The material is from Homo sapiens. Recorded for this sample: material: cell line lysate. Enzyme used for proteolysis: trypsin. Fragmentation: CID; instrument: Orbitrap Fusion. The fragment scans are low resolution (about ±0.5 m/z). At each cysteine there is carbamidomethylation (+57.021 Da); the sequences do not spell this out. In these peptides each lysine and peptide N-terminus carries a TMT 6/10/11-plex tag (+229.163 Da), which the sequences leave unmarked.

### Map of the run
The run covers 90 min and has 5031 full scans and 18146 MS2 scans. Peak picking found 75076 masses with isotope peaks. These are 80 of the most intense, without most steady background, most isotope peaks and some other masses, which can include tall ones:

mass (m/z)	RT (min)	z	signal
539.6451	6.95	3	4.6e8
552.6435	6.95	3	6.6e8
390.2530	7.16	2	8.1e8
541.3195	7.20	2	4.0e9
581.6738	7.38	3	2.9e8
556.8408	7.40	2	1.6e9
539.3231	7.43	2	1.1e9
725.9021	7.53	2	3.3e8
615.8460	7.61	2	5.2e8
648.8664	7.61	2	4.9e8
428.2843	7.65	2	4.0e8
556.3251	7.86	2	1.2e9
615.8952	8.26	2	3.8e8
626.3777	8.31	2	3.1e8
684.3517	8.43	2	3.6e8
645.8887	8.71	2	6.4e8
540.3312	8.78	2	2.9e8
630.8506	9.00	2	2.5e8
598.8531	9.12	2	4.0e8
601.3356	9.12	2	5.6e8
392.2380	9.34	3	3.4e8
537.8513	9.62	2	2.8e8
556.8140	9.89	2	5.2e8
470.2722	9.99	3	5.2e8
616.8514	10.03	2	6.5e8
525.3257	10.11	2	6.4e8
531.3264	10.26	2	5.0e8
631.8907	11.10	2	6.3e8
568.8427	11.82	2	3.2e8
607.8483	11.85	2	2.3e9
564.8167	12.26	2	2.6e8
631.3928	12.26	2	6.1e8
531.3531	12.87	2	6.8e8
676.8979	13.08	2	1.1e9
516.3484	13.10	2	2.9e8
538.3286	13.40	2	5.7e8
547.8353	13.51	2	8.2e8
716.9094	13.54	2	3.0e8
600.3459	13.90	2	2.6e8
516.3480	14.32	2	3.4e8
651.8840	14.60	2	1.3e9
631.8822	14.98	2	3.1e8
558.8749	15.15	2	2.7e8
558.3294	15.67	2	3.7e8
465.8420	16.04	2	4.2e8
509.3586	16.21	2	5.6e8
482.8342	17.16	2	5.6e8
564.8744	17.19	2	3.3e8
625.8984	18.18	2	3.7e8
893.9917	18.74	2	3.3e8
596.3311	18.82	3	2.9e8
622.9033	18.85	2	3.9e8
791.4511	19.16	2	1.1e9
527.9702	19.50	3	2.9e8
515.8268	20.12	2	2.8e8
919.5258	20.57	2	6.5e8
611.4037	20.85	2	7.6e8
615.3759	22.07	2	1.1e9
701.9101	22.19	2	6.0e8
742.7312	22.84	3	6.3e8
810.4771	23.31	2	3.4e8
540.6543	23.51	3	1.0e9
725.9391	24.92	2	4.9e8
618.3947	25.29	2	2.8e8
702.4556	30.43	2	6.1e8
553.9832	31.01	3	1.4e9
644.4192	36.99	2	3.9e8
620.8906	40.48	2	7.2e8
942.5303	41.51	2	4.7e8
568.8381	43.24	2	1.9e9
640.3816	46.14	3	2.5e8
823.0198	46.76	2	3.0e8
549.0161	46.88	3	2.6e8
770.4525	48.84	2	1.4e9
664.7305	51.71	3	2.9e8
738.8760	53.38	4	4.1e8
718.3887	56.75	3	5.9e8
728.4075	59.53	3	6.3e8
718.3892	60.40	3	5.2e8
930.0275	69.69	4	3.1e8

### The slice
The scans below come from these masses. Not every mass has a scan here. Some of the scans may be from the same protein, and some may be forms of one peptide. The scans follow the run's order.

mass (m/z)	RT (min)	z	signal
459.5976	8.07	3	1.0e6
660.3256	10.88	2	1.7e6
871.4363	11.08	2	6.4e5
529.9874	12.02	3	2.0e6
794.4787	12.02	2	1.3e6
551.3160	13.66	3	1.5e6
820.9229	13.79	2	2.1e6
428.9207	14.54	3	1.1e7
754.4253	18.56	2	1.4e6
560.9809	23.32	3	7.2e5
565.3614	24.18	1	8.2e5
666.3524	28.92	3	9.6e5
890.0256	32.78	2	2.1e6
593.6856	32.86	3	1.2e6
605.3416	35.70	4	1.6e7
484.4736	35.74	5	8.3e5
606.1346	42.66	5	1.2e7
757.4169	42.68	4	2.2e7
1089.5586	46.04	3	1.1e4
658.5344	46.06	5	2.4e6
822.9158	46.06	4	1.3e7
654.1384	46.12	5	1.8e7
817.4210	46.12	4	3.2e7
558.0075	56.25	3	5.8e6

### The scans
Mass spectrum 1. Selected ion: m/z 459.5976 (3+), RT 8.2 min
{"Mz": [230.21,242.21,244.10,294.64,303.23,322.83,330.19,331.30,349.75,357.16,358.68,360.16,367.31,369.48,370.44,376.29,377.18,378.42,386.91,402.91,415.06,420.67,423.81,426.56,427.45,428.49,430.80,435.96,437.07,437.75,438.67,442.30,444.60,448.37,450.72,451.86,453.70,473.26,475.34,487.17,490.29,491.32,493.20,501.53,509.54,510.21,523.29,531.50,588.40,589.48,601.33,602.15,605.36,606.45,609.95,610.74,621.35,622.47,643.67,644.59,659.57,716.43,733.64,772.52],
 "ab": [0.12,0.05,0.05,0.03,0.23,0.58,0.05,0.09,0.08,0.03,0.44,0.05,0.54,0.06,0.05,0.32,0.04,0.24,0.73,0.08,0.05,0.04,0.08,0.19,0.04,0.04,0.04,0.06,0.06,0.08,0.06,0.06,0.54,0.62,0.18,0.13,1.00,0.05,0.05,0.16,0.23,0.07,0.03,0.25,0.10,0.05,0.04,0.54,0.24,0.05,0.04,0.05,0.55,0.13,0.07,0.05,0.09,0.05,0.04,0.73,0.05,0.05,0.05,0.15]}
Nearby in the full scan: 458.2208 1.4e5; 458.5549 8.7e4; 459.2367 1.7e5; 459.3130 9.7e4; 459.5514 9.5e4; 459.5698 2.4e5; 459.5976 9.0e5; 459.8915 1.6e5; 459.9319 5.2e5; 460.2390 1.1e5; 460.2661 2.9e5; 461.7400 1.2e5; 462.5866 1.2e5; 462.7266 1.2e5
Sequence: SDVLQDNK, probability 0.99
Peaks accounted for:
ion	m/z
y3^2	303.23
b4^2	322.83
y4^2	367.31
y1	376.29
y1+i	377.18
b5^2	386.91
y5^2	423.81
b6^2	444.60
parent-H2O^3	453.70
y2	490.29
y2+i	491.32
b7^2	501.53
y3-NH3	588.40
y3-NH3+i	589.48
y3	605.36
y3+i	606.45
b4	644.59
b5	772.52

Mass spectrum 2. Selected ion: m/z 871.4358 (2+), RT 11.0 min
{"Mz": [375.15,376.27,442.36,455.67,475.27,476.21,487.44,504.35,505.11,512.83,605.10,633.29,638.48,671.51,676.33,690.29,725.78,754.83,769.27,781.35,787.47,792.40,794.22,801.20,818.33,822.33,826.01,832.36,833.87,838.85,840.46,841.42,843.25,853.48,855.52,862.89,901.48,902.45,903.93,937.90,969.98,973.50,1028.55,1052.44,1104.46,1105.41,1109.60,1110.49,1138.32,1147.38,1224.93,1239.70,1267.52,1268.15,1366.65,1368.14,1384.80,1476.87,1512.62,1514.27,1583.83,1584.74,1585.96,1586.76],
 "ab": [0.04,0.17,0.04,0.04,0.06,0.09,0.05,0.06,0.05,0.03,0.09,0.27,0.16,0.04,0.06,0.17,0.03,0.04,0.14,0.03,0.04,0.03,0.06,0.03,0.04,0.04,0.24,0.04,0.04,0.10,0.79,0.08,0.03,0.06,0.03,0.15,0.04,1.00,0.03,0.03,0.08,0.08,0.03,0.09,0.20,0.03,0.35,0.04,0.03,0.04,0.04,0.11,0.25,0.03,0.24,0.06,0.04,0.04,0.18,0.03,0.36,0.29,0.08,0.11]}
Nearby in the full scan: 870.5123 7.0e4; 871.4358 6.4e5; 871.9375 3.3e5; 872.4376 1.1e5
Sequence: GGCEGPDAMYVK, probability 0.99
Peaks accounted for:
ion	m/z
y1	376.27
y2	475.27
a3	476.21
b3	504.35
b4	633.29
y3	638.48
b5	690.29
b6-H2O or y4	769.27
b6	787.47
y5	840.46
y5+i	841.42
b7	902.45
b8	973.50
y7	1052.44
b9	1104.46
b9+i	1105.41
y8	1109.60
y8+i	1110.49
b10	1267.52
b11	1366.65

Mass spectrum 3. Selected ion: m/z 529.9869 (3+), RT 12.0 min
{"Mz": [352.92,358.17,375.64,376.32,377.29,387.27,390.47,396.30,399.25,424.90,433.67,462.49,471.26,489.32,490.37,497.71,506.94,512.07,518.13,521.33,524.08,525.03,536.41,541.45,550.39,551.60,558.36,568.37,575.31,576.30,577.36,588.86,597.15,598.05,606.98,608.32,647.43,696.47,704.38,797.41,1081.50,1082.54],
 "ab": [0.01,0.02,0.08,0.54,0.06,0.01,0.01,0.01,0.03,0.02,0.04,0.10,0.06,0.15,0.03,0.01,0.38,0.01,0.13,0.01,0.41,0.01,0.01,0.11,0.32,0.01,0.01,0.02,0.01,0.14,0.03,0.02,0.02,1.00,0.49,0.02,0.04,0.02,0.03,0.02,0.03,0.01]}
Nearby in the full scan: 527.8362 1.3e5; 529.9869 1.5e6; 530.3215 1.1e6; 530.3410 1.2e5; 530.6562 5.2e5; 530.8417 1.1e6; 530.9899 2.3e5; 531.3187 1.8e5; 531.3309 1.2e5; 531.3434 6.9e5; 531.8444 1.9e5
Sequence: QPLGATSGASLK, probability 0.99
Peaks accounted for:
ion	m/z
y1	376.32
y1+i	377.29
b6^2	399.25
b7-H2O^2	433.67
b8-H2O^2	462.49
y2	489.32
y2+i	490.37
b9^2	506.94
parent-H2O^3	524.08
b10-H2O^2	541.45
b10^2	550.39
y3	576.30
y3+i	577.36
b11-H2O^2	598.05
b11^2	606.98
y4	647.43
b5	696.47
y5	704.38
b6	797.41
b10-H2O	1081.50

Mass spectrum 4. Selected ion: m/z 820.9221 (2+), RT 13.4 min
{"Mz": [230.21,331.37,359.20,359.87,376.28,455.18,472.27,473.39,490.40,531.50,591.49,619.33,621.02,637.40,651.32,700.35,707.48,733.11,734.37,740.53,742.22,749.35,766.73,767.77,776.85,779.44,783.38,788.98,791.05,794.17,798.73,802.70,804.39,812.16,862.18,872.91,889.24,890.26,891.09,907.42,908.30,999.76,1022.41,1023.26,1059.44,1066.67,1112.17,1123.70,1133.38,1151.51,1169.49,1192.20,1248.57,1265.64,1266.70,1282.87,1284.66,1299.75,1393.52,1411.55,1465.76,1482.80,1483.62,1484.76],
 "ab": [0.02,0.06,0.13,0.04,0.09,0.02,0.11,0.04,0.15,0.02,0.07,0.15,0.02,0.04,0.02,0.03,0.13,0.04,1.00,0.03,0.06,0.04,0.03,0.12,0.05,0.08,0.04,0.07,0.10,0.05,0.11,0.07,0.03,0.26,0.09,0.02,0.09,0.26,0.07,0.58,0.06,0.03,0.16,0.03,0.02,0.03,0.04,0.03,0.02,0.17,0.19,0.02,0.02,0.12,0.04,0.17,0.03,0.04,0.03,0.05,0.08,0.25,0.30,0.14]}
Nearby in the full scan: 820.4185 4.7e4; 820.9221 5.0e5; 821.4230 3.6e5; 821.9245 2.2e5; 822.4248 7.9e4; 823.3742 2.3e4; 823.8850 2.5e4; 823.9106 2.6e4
Sequence: ELFDQCENK, probability 0.99
Peaks accounted for:
ion	m/z
b1	359.20
y1	376.28
b2	472.27
b2+i	473.39
y2	490.40
a3	591.49
y3 or b3	619.33
b4	734.37
y4	779.44
parent-H2O^2	812.16
y5	907.42
y5+i	908.30
y6	1022.41
y6+i	1023.26
b7	1151.51
y7	1169.49
b8-NH3	1248.57
b8	1265.64
b8+i	1266.70

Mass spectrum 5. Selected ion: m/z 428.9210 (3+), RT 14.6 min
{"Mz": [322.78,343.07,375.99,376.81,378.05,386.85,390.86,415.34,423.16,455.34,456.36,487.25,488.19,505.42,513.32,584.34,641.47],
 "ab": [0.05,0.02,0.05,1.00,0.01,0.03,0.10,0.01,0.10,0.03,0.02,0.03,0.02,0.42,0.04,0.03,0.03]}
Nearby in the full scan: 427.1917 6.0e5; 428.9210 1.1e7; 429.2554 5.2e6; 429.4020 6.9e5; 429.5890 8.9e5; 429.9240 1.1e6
Sequence: ILGAT(-h2o)IENSR, probability 0.40
Peaks accounted for:
ion	m/z
y3	375.99
y7^2	386.85
b6^2	390.86
parent-H2O^3	423.16
b7^2	455.34
y4-H2O	487.25
y4	505.42
b3	513.32
b4	584.34

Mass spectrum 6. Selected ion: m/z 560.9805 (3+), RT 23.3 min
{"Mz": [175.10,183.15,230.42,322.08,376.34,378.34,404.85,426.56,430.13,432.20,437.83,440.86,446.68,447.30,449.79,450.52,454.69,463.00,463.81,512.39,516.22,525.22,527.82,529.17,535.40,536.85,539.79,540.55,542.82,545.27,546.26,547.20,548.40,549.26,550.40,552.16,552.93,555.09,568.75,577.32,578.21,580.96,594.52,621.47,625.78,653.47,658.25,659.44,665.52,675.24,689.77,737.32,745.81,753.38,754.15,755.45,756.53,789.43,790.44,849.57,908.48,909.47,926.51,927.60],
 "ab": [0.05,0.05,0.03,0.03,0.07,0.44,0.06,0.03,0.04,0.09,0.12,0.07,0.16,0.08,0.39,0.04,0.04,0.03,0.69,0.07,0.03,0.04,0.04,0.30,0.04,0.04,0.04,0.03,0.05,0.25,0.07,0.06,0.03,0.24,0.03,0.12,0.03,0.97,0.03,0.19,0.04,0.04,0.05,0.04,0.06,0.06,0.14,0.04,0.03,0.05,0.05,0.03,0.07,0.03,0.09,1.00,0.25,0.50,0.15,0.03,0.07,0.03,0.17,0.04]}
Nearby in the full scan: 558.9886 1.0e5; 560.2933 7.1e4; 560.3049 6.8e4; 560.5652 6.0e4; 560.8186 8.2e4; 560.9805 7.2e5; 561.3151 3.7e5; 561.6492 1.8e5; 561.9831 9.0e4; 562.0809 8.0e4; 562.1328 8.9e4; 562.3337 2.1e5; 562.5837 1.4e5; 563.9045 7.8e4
Sequence: SLFPDHPLLQER, probability 0.99
Peaks accounted for:
ion	m/z
y1	175.10
y6^2	378.34
y3	432.20
y7-H2O^2	437.83
y7^2	446.68
b6^2	463.81
b7^2	512.39
y4	545.27
y4+i	546.26
a3	549.26
parent-H2O^3	555.09
b8^2	568.75
b3	577.32
b3+i	578.21
y5	658.25
y5+i	659.44
b11^2	754.15
y6	755.45
y6+i	756.53
b5	789.43
b5+i	790.44
b6-H2O	908.48
b6-H2O+i	909.47
b6	926.51
b6+i	927.60

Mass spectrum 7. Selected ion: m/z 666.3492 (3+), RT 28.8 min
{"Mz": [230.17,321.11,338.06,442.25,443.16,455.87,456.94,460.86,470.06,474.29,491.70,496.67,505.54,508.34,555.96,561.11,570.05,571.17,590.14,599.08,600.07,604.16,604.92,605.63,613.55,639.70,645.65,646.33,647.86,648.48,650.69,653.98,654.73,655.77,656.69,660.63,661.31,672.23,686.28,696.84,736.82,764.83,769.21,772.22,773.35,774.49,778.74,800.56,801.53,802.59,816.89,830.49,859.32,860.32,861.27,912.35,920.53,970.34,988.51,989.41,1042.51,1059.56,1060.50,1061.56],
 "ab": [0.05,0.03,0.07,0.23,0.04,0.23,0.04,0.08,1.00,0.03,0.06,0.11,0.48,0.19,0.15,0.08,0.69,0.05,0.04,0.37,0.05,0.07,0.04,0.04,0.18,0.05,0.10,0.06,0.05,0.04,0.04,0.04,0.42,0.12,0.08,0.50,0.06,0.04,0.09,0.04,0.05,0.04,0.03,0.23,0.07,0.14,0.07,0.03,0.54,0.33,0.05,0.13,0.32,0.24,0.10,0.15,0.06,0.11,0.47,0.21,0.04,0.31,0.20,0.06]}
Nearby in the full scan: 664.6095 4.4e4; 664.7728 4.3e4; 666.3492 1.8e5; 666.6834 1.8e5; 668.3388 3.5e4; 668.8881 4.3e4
Sequence: LVPFDHAESTYGLYR, probability 0.99
Peaks accounted for:
ion	m/z
b2	442.25
b2+i	443.16
b6^2	470.06
b7^2	505.54
y4	508.34
b8^2	570.05
y10^2	599.08
b9^2	613.55
parent-H2O^3	660.63
b5	801.53
b5+i	802.59
b13^2	830.49
y7	859.32
b14^2	912.35
b6-H2O	920.53
y8	988.51
y8+i	989.41
y9-NH3	1042.51
y9	1059.56
y9+i	1060.50

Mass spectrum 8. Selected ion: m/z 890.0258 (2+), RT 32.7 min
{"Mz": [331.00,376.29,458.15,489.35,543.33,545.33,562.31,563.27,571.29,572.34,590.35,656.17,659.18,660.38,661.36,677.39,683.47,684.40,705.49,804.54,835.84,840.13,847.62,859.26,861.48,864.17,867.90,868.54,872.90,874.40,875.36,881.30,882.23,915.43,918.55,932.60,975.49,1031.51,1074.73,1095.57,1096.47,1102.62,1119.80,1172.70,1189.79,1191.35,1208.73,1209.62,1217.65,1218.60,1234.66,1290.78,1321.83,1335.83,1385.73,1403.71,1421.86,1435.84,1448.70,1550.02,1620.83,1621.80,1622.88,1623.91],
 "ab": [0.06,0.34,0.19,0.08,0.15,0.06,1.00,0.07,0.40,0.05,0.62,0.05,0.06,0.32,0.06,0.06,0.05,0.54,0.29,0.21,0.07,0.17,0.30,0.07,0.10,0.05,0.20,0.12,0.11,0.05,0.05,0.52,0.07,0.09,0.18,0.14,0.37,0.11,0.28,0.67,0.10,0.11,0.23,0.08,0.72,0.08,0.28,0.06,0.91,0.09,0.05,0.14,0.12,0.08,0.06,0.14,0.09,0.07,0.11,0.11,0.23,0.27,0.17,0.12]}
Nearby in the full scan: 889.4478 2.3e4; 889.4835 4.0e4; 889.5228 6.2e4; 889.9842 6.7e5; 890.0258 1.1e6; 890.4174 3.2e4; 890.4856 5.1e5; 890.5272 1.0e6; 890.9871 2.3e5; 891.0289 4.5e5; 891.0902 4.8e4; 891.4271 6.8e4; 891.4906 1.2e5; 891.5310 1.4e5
Sequence: NNLIYQVDTLK, probability 0.99
Peaks accounted for:
ion	m/z
y1	376.29
b2	458.15
y2	489.35
a3	543.33
b3	571.29
y3	590.35
b4	684.40
y4	705.49
y5	804.54
b5	847.62
parent-H2O^2	881.30
y6-NH3	915.43
y6	932.60
b6	975.49
b7	1074.73
y7	1095.57
y7+i	1096.47
b8-NH3	1172.70
b8	1189.79
y8	1208.73
y8+i	1209.62
b9	1290.78
y9	1321.83
b10-H2O	1385.73
b10	1403.71
y10	1435.84

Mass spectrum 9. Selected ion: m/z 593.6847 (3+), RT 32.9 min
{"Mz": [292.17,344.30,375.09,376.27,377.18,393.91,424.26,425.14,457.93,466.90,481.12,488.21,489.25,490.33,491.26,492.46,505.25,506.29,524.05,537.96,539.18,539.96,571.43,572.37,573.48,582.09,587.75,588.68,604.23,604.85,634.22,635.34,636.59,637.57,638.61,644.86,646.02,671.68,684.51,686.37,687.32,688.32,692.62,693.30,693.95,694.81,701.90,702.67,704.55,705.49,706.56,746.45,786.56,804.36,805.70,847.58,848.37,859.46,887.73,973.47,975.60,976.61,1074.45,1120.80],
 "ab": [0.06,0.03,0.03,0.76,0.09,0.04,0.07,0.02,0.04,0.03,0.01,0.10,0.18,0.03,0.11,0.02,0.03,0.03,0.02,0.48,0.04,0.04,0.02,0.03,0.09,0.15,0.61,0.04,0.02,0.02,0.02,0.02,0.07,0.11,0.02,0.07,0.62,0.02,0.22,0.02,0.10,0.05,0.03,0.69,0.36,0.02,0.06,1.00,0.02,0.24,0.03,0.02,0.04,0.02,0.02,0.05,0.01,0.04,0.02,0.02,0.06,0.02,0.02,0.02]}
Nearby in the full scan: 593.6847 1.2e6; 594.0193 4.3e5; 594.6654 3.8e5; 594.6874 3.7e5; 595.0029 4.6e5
Same neutral mass as scan 8, at another charge and at about the same time. The peaks in common include scan 8's b3, b4, b5, b6, y1, y2 and y4.
Sequence: NNLIYQVDTLK, probability 0.99
Peaks accounted for:
ion	m/z
b1	344.30
y1	376.27
y1+i	377.18
b5^2	424.26
y6^2	466.90
b6^2	488.21
y2	489.25
y2+i	490.33
b7^2	537.96
b3	571.43
y3-H2O	572.37
y3-NH3	573.48
parent-H2O^3	587.75
b9^2	646.02
b4	684.51
b10-H2O^2	693.30
b10^2	702.67
y4	705.49
y4+i	706.56
y5-H2O	786.56
b5	847.58
b6	975.60
b6+i	976.61

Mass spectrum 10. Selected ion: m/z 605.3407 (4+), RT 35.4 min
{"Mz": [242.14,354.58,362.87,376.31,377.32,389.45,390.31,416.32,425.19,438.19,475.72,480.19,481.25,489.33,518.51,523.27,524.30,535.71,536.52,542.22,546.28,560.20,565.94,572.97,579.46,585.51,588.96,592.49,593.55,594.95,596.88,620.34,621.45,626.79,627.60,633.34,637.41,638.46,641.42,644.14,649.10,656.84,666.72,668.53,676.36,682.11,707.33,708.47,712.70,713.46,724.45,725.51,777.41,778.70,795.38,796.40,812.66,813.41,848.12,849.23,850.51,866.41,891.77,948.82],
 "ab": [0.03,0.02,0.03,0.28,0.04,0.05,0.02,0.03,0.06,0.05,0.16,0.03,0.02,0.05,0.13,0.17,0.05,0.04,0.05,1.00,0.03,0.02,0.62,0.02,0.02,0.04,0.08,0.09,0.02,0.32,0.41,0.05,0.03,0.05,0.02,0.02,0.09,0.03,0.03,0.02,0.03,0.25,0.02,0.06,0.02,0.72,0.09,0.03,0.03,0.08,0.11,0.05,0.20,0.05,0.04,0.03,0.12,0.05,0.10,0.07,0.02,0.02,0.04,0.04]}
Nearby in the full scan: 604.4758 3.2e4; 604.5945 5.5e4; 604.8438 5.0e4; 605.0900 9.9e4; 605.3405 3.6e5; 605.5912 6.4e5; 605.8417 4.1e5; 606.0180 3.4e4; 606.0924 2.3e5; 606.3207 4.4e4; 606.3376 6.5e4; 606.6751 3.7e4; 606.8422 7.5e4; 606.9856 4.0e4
Sequence: IHPMAYQLQLQAASNFK, probability 0.99
Peaks accounted for:
ion	m/z
y1	376.31
y1+i	377.32
b2	480.19
y2	523.27
y2+i	524.30
b8^2	592.49
y3	637.41
y3+i	638.46
b9^2	656.84
y4-NH3	707.33
y4	724.45
y4+i	725.51
b11^2 or y5-H2O	777.41
y5	795.38
b12^2	812.66
b13^2	848.12

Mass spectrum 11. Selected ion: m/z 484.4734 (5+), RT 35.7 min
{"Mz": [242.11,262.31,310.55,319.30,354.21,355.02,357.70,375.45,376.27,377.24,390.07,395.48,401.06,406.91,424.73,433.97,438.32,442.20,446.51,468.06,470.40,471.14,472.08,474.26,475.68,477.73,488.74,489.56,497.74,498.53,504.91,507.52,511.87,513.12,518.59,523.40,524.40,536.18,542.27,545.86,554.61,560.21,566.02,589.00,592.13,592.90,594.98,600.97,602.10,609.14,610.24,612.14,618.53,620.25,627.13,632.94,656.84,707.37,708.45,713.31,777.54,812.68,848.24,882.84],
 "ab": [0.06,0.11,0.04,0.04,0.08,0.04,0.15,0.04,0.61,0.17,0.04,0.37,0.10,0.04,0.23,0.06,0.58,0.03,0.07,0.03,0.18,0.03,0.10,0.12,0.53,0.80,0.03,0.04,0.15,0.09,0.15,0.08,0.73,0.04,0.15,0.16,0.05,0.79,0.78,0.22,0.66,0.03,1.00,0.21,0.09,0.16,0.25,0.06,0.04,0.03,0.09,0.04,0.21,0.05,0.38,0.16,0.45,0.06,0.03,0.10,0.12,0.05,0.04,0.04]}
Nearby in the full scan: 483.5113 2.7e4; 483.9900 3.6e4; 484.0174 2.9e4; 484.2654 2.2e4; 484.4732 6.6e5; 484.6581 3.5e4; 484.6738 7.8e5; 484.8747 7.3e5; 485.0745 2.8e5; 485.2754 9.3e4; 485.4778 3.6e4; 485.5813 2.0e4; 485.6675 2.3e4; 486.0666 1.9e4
Same neutral mass as scan 10, at another charge and at about the same time. The peaks in common include that scan's b8^2, b9^2, b12^2, y1 and y2.
Sequence: IHPMAYQLQLQAASNFK, probability 0.99
Peaks accounted for:
ion	m/z
y2^2	262.31
y1	376.27
y1+i	377.24
b6^2	472.08
y7^2	497.74
y2	523.40
y2+i	524.40
b7^2	536.18
y8^2	554.61
b8^2	592.13
y9^2	618.53
b9^2	656.84
y4-NH3	707.37
b10^2	713.31
b12^2	812.68

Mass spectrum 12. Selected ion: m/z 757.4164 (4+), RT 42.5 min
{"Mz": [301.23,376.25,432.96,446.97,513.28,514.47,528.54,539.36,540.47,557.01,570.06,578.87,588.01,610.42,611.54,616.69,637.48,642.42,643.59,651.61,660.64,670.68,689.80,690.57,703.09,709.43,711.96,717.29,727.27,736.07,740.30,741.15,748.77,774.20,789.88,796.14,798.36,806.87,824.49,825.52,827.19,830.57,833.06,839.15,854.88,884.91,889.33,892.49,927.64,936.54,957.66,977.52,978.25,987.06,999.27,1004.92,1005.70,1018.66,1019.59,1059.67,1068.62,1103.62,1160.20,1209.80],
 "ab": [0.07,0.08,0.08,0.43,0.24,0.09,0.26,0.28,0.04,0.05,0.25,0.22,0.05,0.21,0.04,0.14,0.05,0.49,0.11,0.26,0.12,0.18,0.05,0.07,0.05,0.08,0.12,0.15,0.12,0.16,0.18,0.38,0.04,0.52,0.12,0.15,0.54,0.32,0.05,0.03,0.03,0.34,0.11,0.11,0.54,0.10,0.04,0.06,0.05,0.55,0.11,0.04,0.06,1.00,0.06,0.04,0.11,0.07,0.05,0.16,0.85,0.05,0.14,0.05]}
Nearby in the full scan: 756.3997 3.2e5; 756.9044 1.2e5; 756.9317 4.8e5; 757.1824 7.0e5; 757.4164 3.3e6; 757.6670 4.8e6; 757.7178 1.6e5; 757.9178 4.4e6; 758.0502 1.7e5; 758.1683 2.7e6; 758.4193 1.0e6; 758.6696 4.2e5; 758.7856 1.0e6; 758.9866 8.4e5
Sequence: APDELHYTYLDTFGRPVIVAYK, probability 0.99
Peaks accounted for:
ion	m/z
b1	301.23
y1	376.25
b6^2	446.97
b3	513.28
b3+i	514.47
b7^2	528.54
y2	539.36
y2+i	540.47
y13^3 or b8-H2O^2	570.06
b8^2	578.87
y8^2	588.01
y3	610.42
y3+i	611.54
y9^2	616.69
b4	642.42
b4+i	643.59
b9^2	660.64
b15^3	670.68
y4	709.43
b10^2	717.29
b17^3	736.07
y11^2	740.30
b11^2	774.20
y18^3	796.14
y12^2	798.36
b19^3	806.87
b20^3	830.57
y19^3	839.15
y13^2	854.88
b6	892.49
y7	1018.66
y7+i	1019.59

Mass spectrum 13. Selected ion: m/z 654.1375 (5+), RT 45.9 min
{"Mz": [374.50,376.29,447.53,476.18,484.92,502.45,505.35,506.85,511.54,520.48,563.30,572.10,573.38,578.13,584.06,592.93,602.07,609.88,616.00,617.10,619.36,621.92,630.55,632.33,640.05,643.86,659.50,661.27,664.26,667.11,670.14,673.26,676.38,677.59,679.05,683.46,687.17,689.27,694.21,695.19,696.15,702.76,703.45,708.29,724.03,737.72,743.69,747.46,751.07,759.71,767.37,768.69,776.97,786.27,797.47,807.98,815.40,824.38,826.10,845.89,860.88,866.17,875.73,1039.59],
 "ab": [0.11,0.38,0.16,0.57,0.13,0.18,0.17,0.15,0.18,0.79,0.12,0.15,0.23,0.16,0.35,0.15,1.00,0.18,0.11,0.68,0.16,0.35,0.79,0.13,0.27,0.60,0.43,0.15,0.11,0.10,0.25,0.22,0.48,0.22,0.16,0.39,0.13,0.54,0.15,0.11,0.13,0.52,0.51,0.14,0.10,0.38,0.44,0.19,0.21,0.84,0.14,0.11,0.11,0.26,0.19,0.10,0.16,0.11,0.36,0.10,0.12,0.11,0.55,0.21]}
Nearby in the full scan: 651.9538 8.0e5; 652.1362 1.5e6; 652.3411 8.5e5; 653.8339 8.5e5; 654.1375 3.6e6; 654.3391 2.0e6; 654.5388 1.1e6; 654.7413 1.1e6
Sequence: FVSSSSSGAYGGGYGGVLTASDGLLAGNEK, probability 0.99
Peaks accounted for:
ion	m/z
y1	376.29
b2	476.18
y2	505.35
b3	563.30
y10^2	617.10
y3	619.36
b4-H2O	632.33
y4	676.38
y5	747.46
b15^2	797.47
b6	824.38
b16^2	826.10
y16^2	866.17
b17^2	875.73
b9	1039.59

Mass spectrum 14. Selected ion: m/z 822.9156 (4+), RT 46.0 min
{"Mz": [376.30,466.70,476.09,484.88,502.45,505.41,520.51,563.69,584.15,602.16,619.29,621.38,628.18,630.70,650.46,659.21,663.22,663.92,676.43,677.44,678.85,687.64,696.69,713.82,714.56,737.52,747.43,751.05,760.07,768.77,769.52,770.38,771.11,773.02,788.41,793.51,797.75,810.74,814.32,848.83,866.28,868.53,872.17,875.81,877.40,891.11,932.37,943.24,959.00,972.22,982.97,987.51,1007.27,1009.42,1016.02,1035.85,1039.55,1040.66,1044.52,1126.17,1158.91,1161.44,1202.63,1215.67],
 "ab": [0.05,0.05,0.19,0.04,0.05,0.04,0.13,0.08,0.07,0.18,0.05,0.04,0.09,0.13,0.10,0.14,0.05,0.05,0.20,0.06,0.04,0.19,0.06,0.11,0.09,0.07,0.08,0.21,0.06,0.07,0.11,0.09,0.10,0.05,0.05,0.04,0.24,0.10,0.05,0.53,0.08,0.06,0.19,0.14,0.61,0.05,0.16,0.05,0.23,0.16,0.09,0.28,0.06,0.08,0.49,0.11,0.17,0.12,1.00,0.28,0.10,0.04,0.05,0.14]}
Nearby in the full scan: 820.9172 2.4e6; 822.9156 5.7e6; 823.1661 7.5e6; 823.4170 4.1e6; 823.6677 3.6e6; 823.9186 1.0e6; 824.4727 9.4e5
Compared with scan 13, this peptide measures about 21.98 Da heavier. Shared peaks include that scan's b9, b15^2, b17^2, y1, y2, y3, y4 and y5. Shifted by that mass, divided by the ion's charge: that scan's y10^2 to 628.18, y16^2 to 877.40.
Sequence: FVSSSSSGAYGGGYGGVLTASDGLLAGNEK, carrying a sodium ion in place of a proton (+21.982 Da) at an undetermined site, probability 0.90
Peaks accounted for:
ion	m/z
y1	376.30
y2	505.41
b9^2	520.51
y3	619.29
y10^2	628.18
b4	650.46
y4	676.43
y4+i	677.44
y12^2	713.82
b5	737.52
y5	747.43
b15-H2O^2	788.41
b15^2	797.75
y15^2	848.83
b17^2	875.81
y16^2	877.40
b18^2	932.37
y17^2	959.00
b19^2	982.97
y18^2	987.51
y19^2	1016.02
b9	1039.55
b9+i	1040.66
y20^2	1044.52
b23^2	1158.91
y22^2	1161.44
b10	1202.63

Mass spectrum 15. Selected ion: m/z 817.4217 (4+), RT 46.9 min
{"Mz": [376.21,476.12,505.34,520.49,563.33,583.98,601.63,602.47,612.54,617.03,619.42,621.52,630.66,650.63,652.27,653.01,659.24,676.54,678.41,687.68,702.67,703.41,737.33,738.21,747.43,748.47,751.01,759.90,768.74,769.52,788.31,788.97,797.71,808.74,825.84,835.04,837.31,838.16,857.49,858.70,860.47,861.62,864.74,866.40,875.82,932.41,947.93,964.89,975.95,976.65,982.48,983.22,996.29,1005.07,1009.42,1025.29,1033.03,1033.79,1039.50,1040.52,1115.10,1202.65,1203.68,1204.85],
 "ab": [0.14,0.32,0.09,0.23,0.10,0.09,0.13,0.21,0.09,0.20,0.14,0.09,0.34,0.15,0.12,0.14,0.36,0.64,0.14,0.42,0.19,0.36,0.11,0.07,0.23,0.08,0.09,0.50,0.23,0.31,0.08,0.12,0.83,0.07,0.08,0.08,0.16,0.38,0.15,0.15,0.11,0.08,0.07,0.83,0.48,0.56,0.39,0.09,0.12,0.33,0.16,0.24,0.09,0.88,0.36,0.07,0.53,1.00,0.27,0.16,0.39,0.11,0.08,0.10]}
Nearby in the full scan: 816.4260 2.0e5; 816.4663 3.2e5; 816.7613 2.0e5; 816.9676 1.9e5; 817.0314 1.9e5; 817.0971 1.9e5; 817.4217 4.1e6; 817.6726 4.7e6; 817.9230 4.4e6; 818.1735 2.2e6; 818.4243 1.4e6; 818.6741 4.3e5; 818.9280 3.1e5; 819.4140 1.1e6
Same neutral mass as scan 13, at another charge. The peaks in common include scan 13's b16^2, b17^2, y1, y2, y3, y4, y5 and y10^2.
Sequence: FVSSSSSGAYGGGYGGVLTASDGLLAGNEK, probability 0.99
Peaks accounted for:
ion	m/z
y1	376.21
b2	476.12
y2	505.34
b3	563.33
y10^2	617.03
y3	619.42
y4	676.54
b5	737.33
y5	747.43
y5+i	748.47
b15-H2O^2	788.31
b15^2	797.71
b16^2	825.84
y6	860.47
y16^2 or b17-H2O^2	866.40
b17^2	875.82
b18^2	932.41
y17^2	947.93
y18^2	975.95
b19^2	982.48
y20^2	1033.03
b9	1039.50
b9+i	1040.52
b10	1202.65
b10+i	1203.68

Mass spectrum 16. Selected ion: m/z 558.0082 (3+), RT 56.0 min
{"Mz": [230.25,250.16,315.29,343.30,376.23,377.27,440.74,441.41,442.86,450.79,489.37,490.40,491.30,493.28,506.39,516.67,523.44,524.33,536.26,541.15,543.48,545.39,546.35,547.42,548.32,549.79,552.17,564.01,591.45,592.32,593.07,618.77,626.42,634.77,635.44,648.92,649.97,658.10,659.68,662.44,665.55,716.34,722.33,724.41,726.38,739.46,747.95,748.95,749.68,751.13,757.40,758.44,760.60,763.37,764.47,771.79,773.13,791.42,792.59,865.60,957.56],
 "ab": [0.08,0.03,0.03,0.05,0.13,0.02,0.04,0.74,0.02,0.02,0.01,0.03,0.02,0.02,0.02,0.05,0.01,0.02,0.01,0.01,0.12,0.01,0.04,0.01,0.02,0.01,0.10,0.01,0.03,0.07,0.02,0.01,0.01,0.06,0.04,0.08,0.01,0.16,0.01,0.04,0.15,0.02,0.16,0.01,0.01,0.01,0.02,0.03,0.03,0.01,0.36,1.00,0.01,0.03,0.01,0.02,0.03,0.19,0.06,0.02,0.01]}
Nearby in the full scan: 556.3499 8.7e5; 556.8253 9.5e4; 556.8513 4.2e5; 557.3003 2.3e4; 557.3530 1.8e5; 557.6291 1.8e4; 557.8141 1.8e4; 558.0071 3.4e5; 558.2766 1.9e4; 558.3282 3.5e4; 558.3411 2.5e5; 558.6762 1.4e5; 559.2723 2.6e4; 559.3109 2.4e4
Sequence: no confident match

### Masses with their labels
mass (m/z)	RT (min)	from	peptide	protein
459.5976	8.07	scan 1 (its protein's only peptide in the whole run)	SDVLQDNK	MED17 (rests on one peptide)
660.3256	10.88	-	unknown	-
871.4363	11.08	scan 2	GGCEGPDAMYVK	ELOC
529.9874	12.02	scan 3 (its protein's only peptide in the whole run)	QPLGATSGASLK	NCOA5 (rests on one peptide)
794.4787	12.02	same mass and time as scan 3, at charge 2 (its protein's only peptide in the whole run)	QPLGATSGASLK	NCOA5 (rests on one peptide)
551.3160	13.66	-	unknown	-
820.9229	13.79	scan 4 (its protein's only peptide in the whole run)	ELFDQCENK	GGA3 (rests on one peptide)
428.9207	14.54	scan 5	ILGAT(-h2o)IENSR (only a guess)	KRT19 (or a close relative), if the peptide is right
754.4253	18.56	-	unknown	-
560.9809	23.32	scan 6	SLFPDHPLLQER	PGLS
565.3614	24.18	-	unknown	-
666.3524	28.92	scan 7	LVPFDHAESTYGLYR	PGLS
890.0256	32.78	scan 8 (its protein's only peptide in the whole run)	NNLIYQVDTLK	LRRFIP2 (rests on one peptide)
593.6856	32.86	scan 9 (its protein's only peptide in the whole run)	NNLIYQVDTLK	LRRFIP2 (rests on one peptide)
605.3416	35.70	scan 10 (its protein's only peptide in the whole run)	IHPMAYQLQLQAASNFK	CSNK2B (rests on one peptide)
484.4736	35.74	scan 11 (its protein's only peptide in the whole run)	IHPMAYQLQLQAASNFK	CSNK2B (rests on one peptide)
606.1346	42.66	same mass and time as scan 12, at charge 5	APDELHYTYLDTFGRPVIVAYK	RPN1
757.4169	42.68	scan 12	APDELHYTYLDTFGRPVIVAYK	RPN1
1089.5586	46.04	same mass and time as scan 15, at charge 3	FVSSSSSGAYGGGYGGVLTASDGLLAGNEK	KRT19 (or a close relative)
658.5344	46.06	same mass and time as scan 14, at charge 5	FVSSSSSGAYGGGYGGVLTASDGLLAGNEK and a sodium ion in place of a proton (+21.982 Da), position not fixed by the fragments	KRT19 (or a close relative)
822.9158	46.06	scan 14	FVSSSSSGAYGGGYGGVLTASDGLLAGNEK with a sodium ion in place of a proton (+21.982 Da) (unlocalised)	KRT19 (or a close relative)
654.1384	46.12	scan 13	FVSSSSSGAYGGGYGGVLTASDGLLAGNEK	KRT19 (or a close relative)
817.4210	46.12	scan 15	FVSSSSSGAYGGGYGGVLTASDGLLAGNEK	KRT19 (or a close relative)
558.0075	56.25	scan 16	unknown	-

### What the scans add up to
- Scans 6 and 7: 2 peptides of 6-phosphogluconolactonase (PGLS, O95336). These scans cover residues 82-96 and 157-168 of its 258 residues.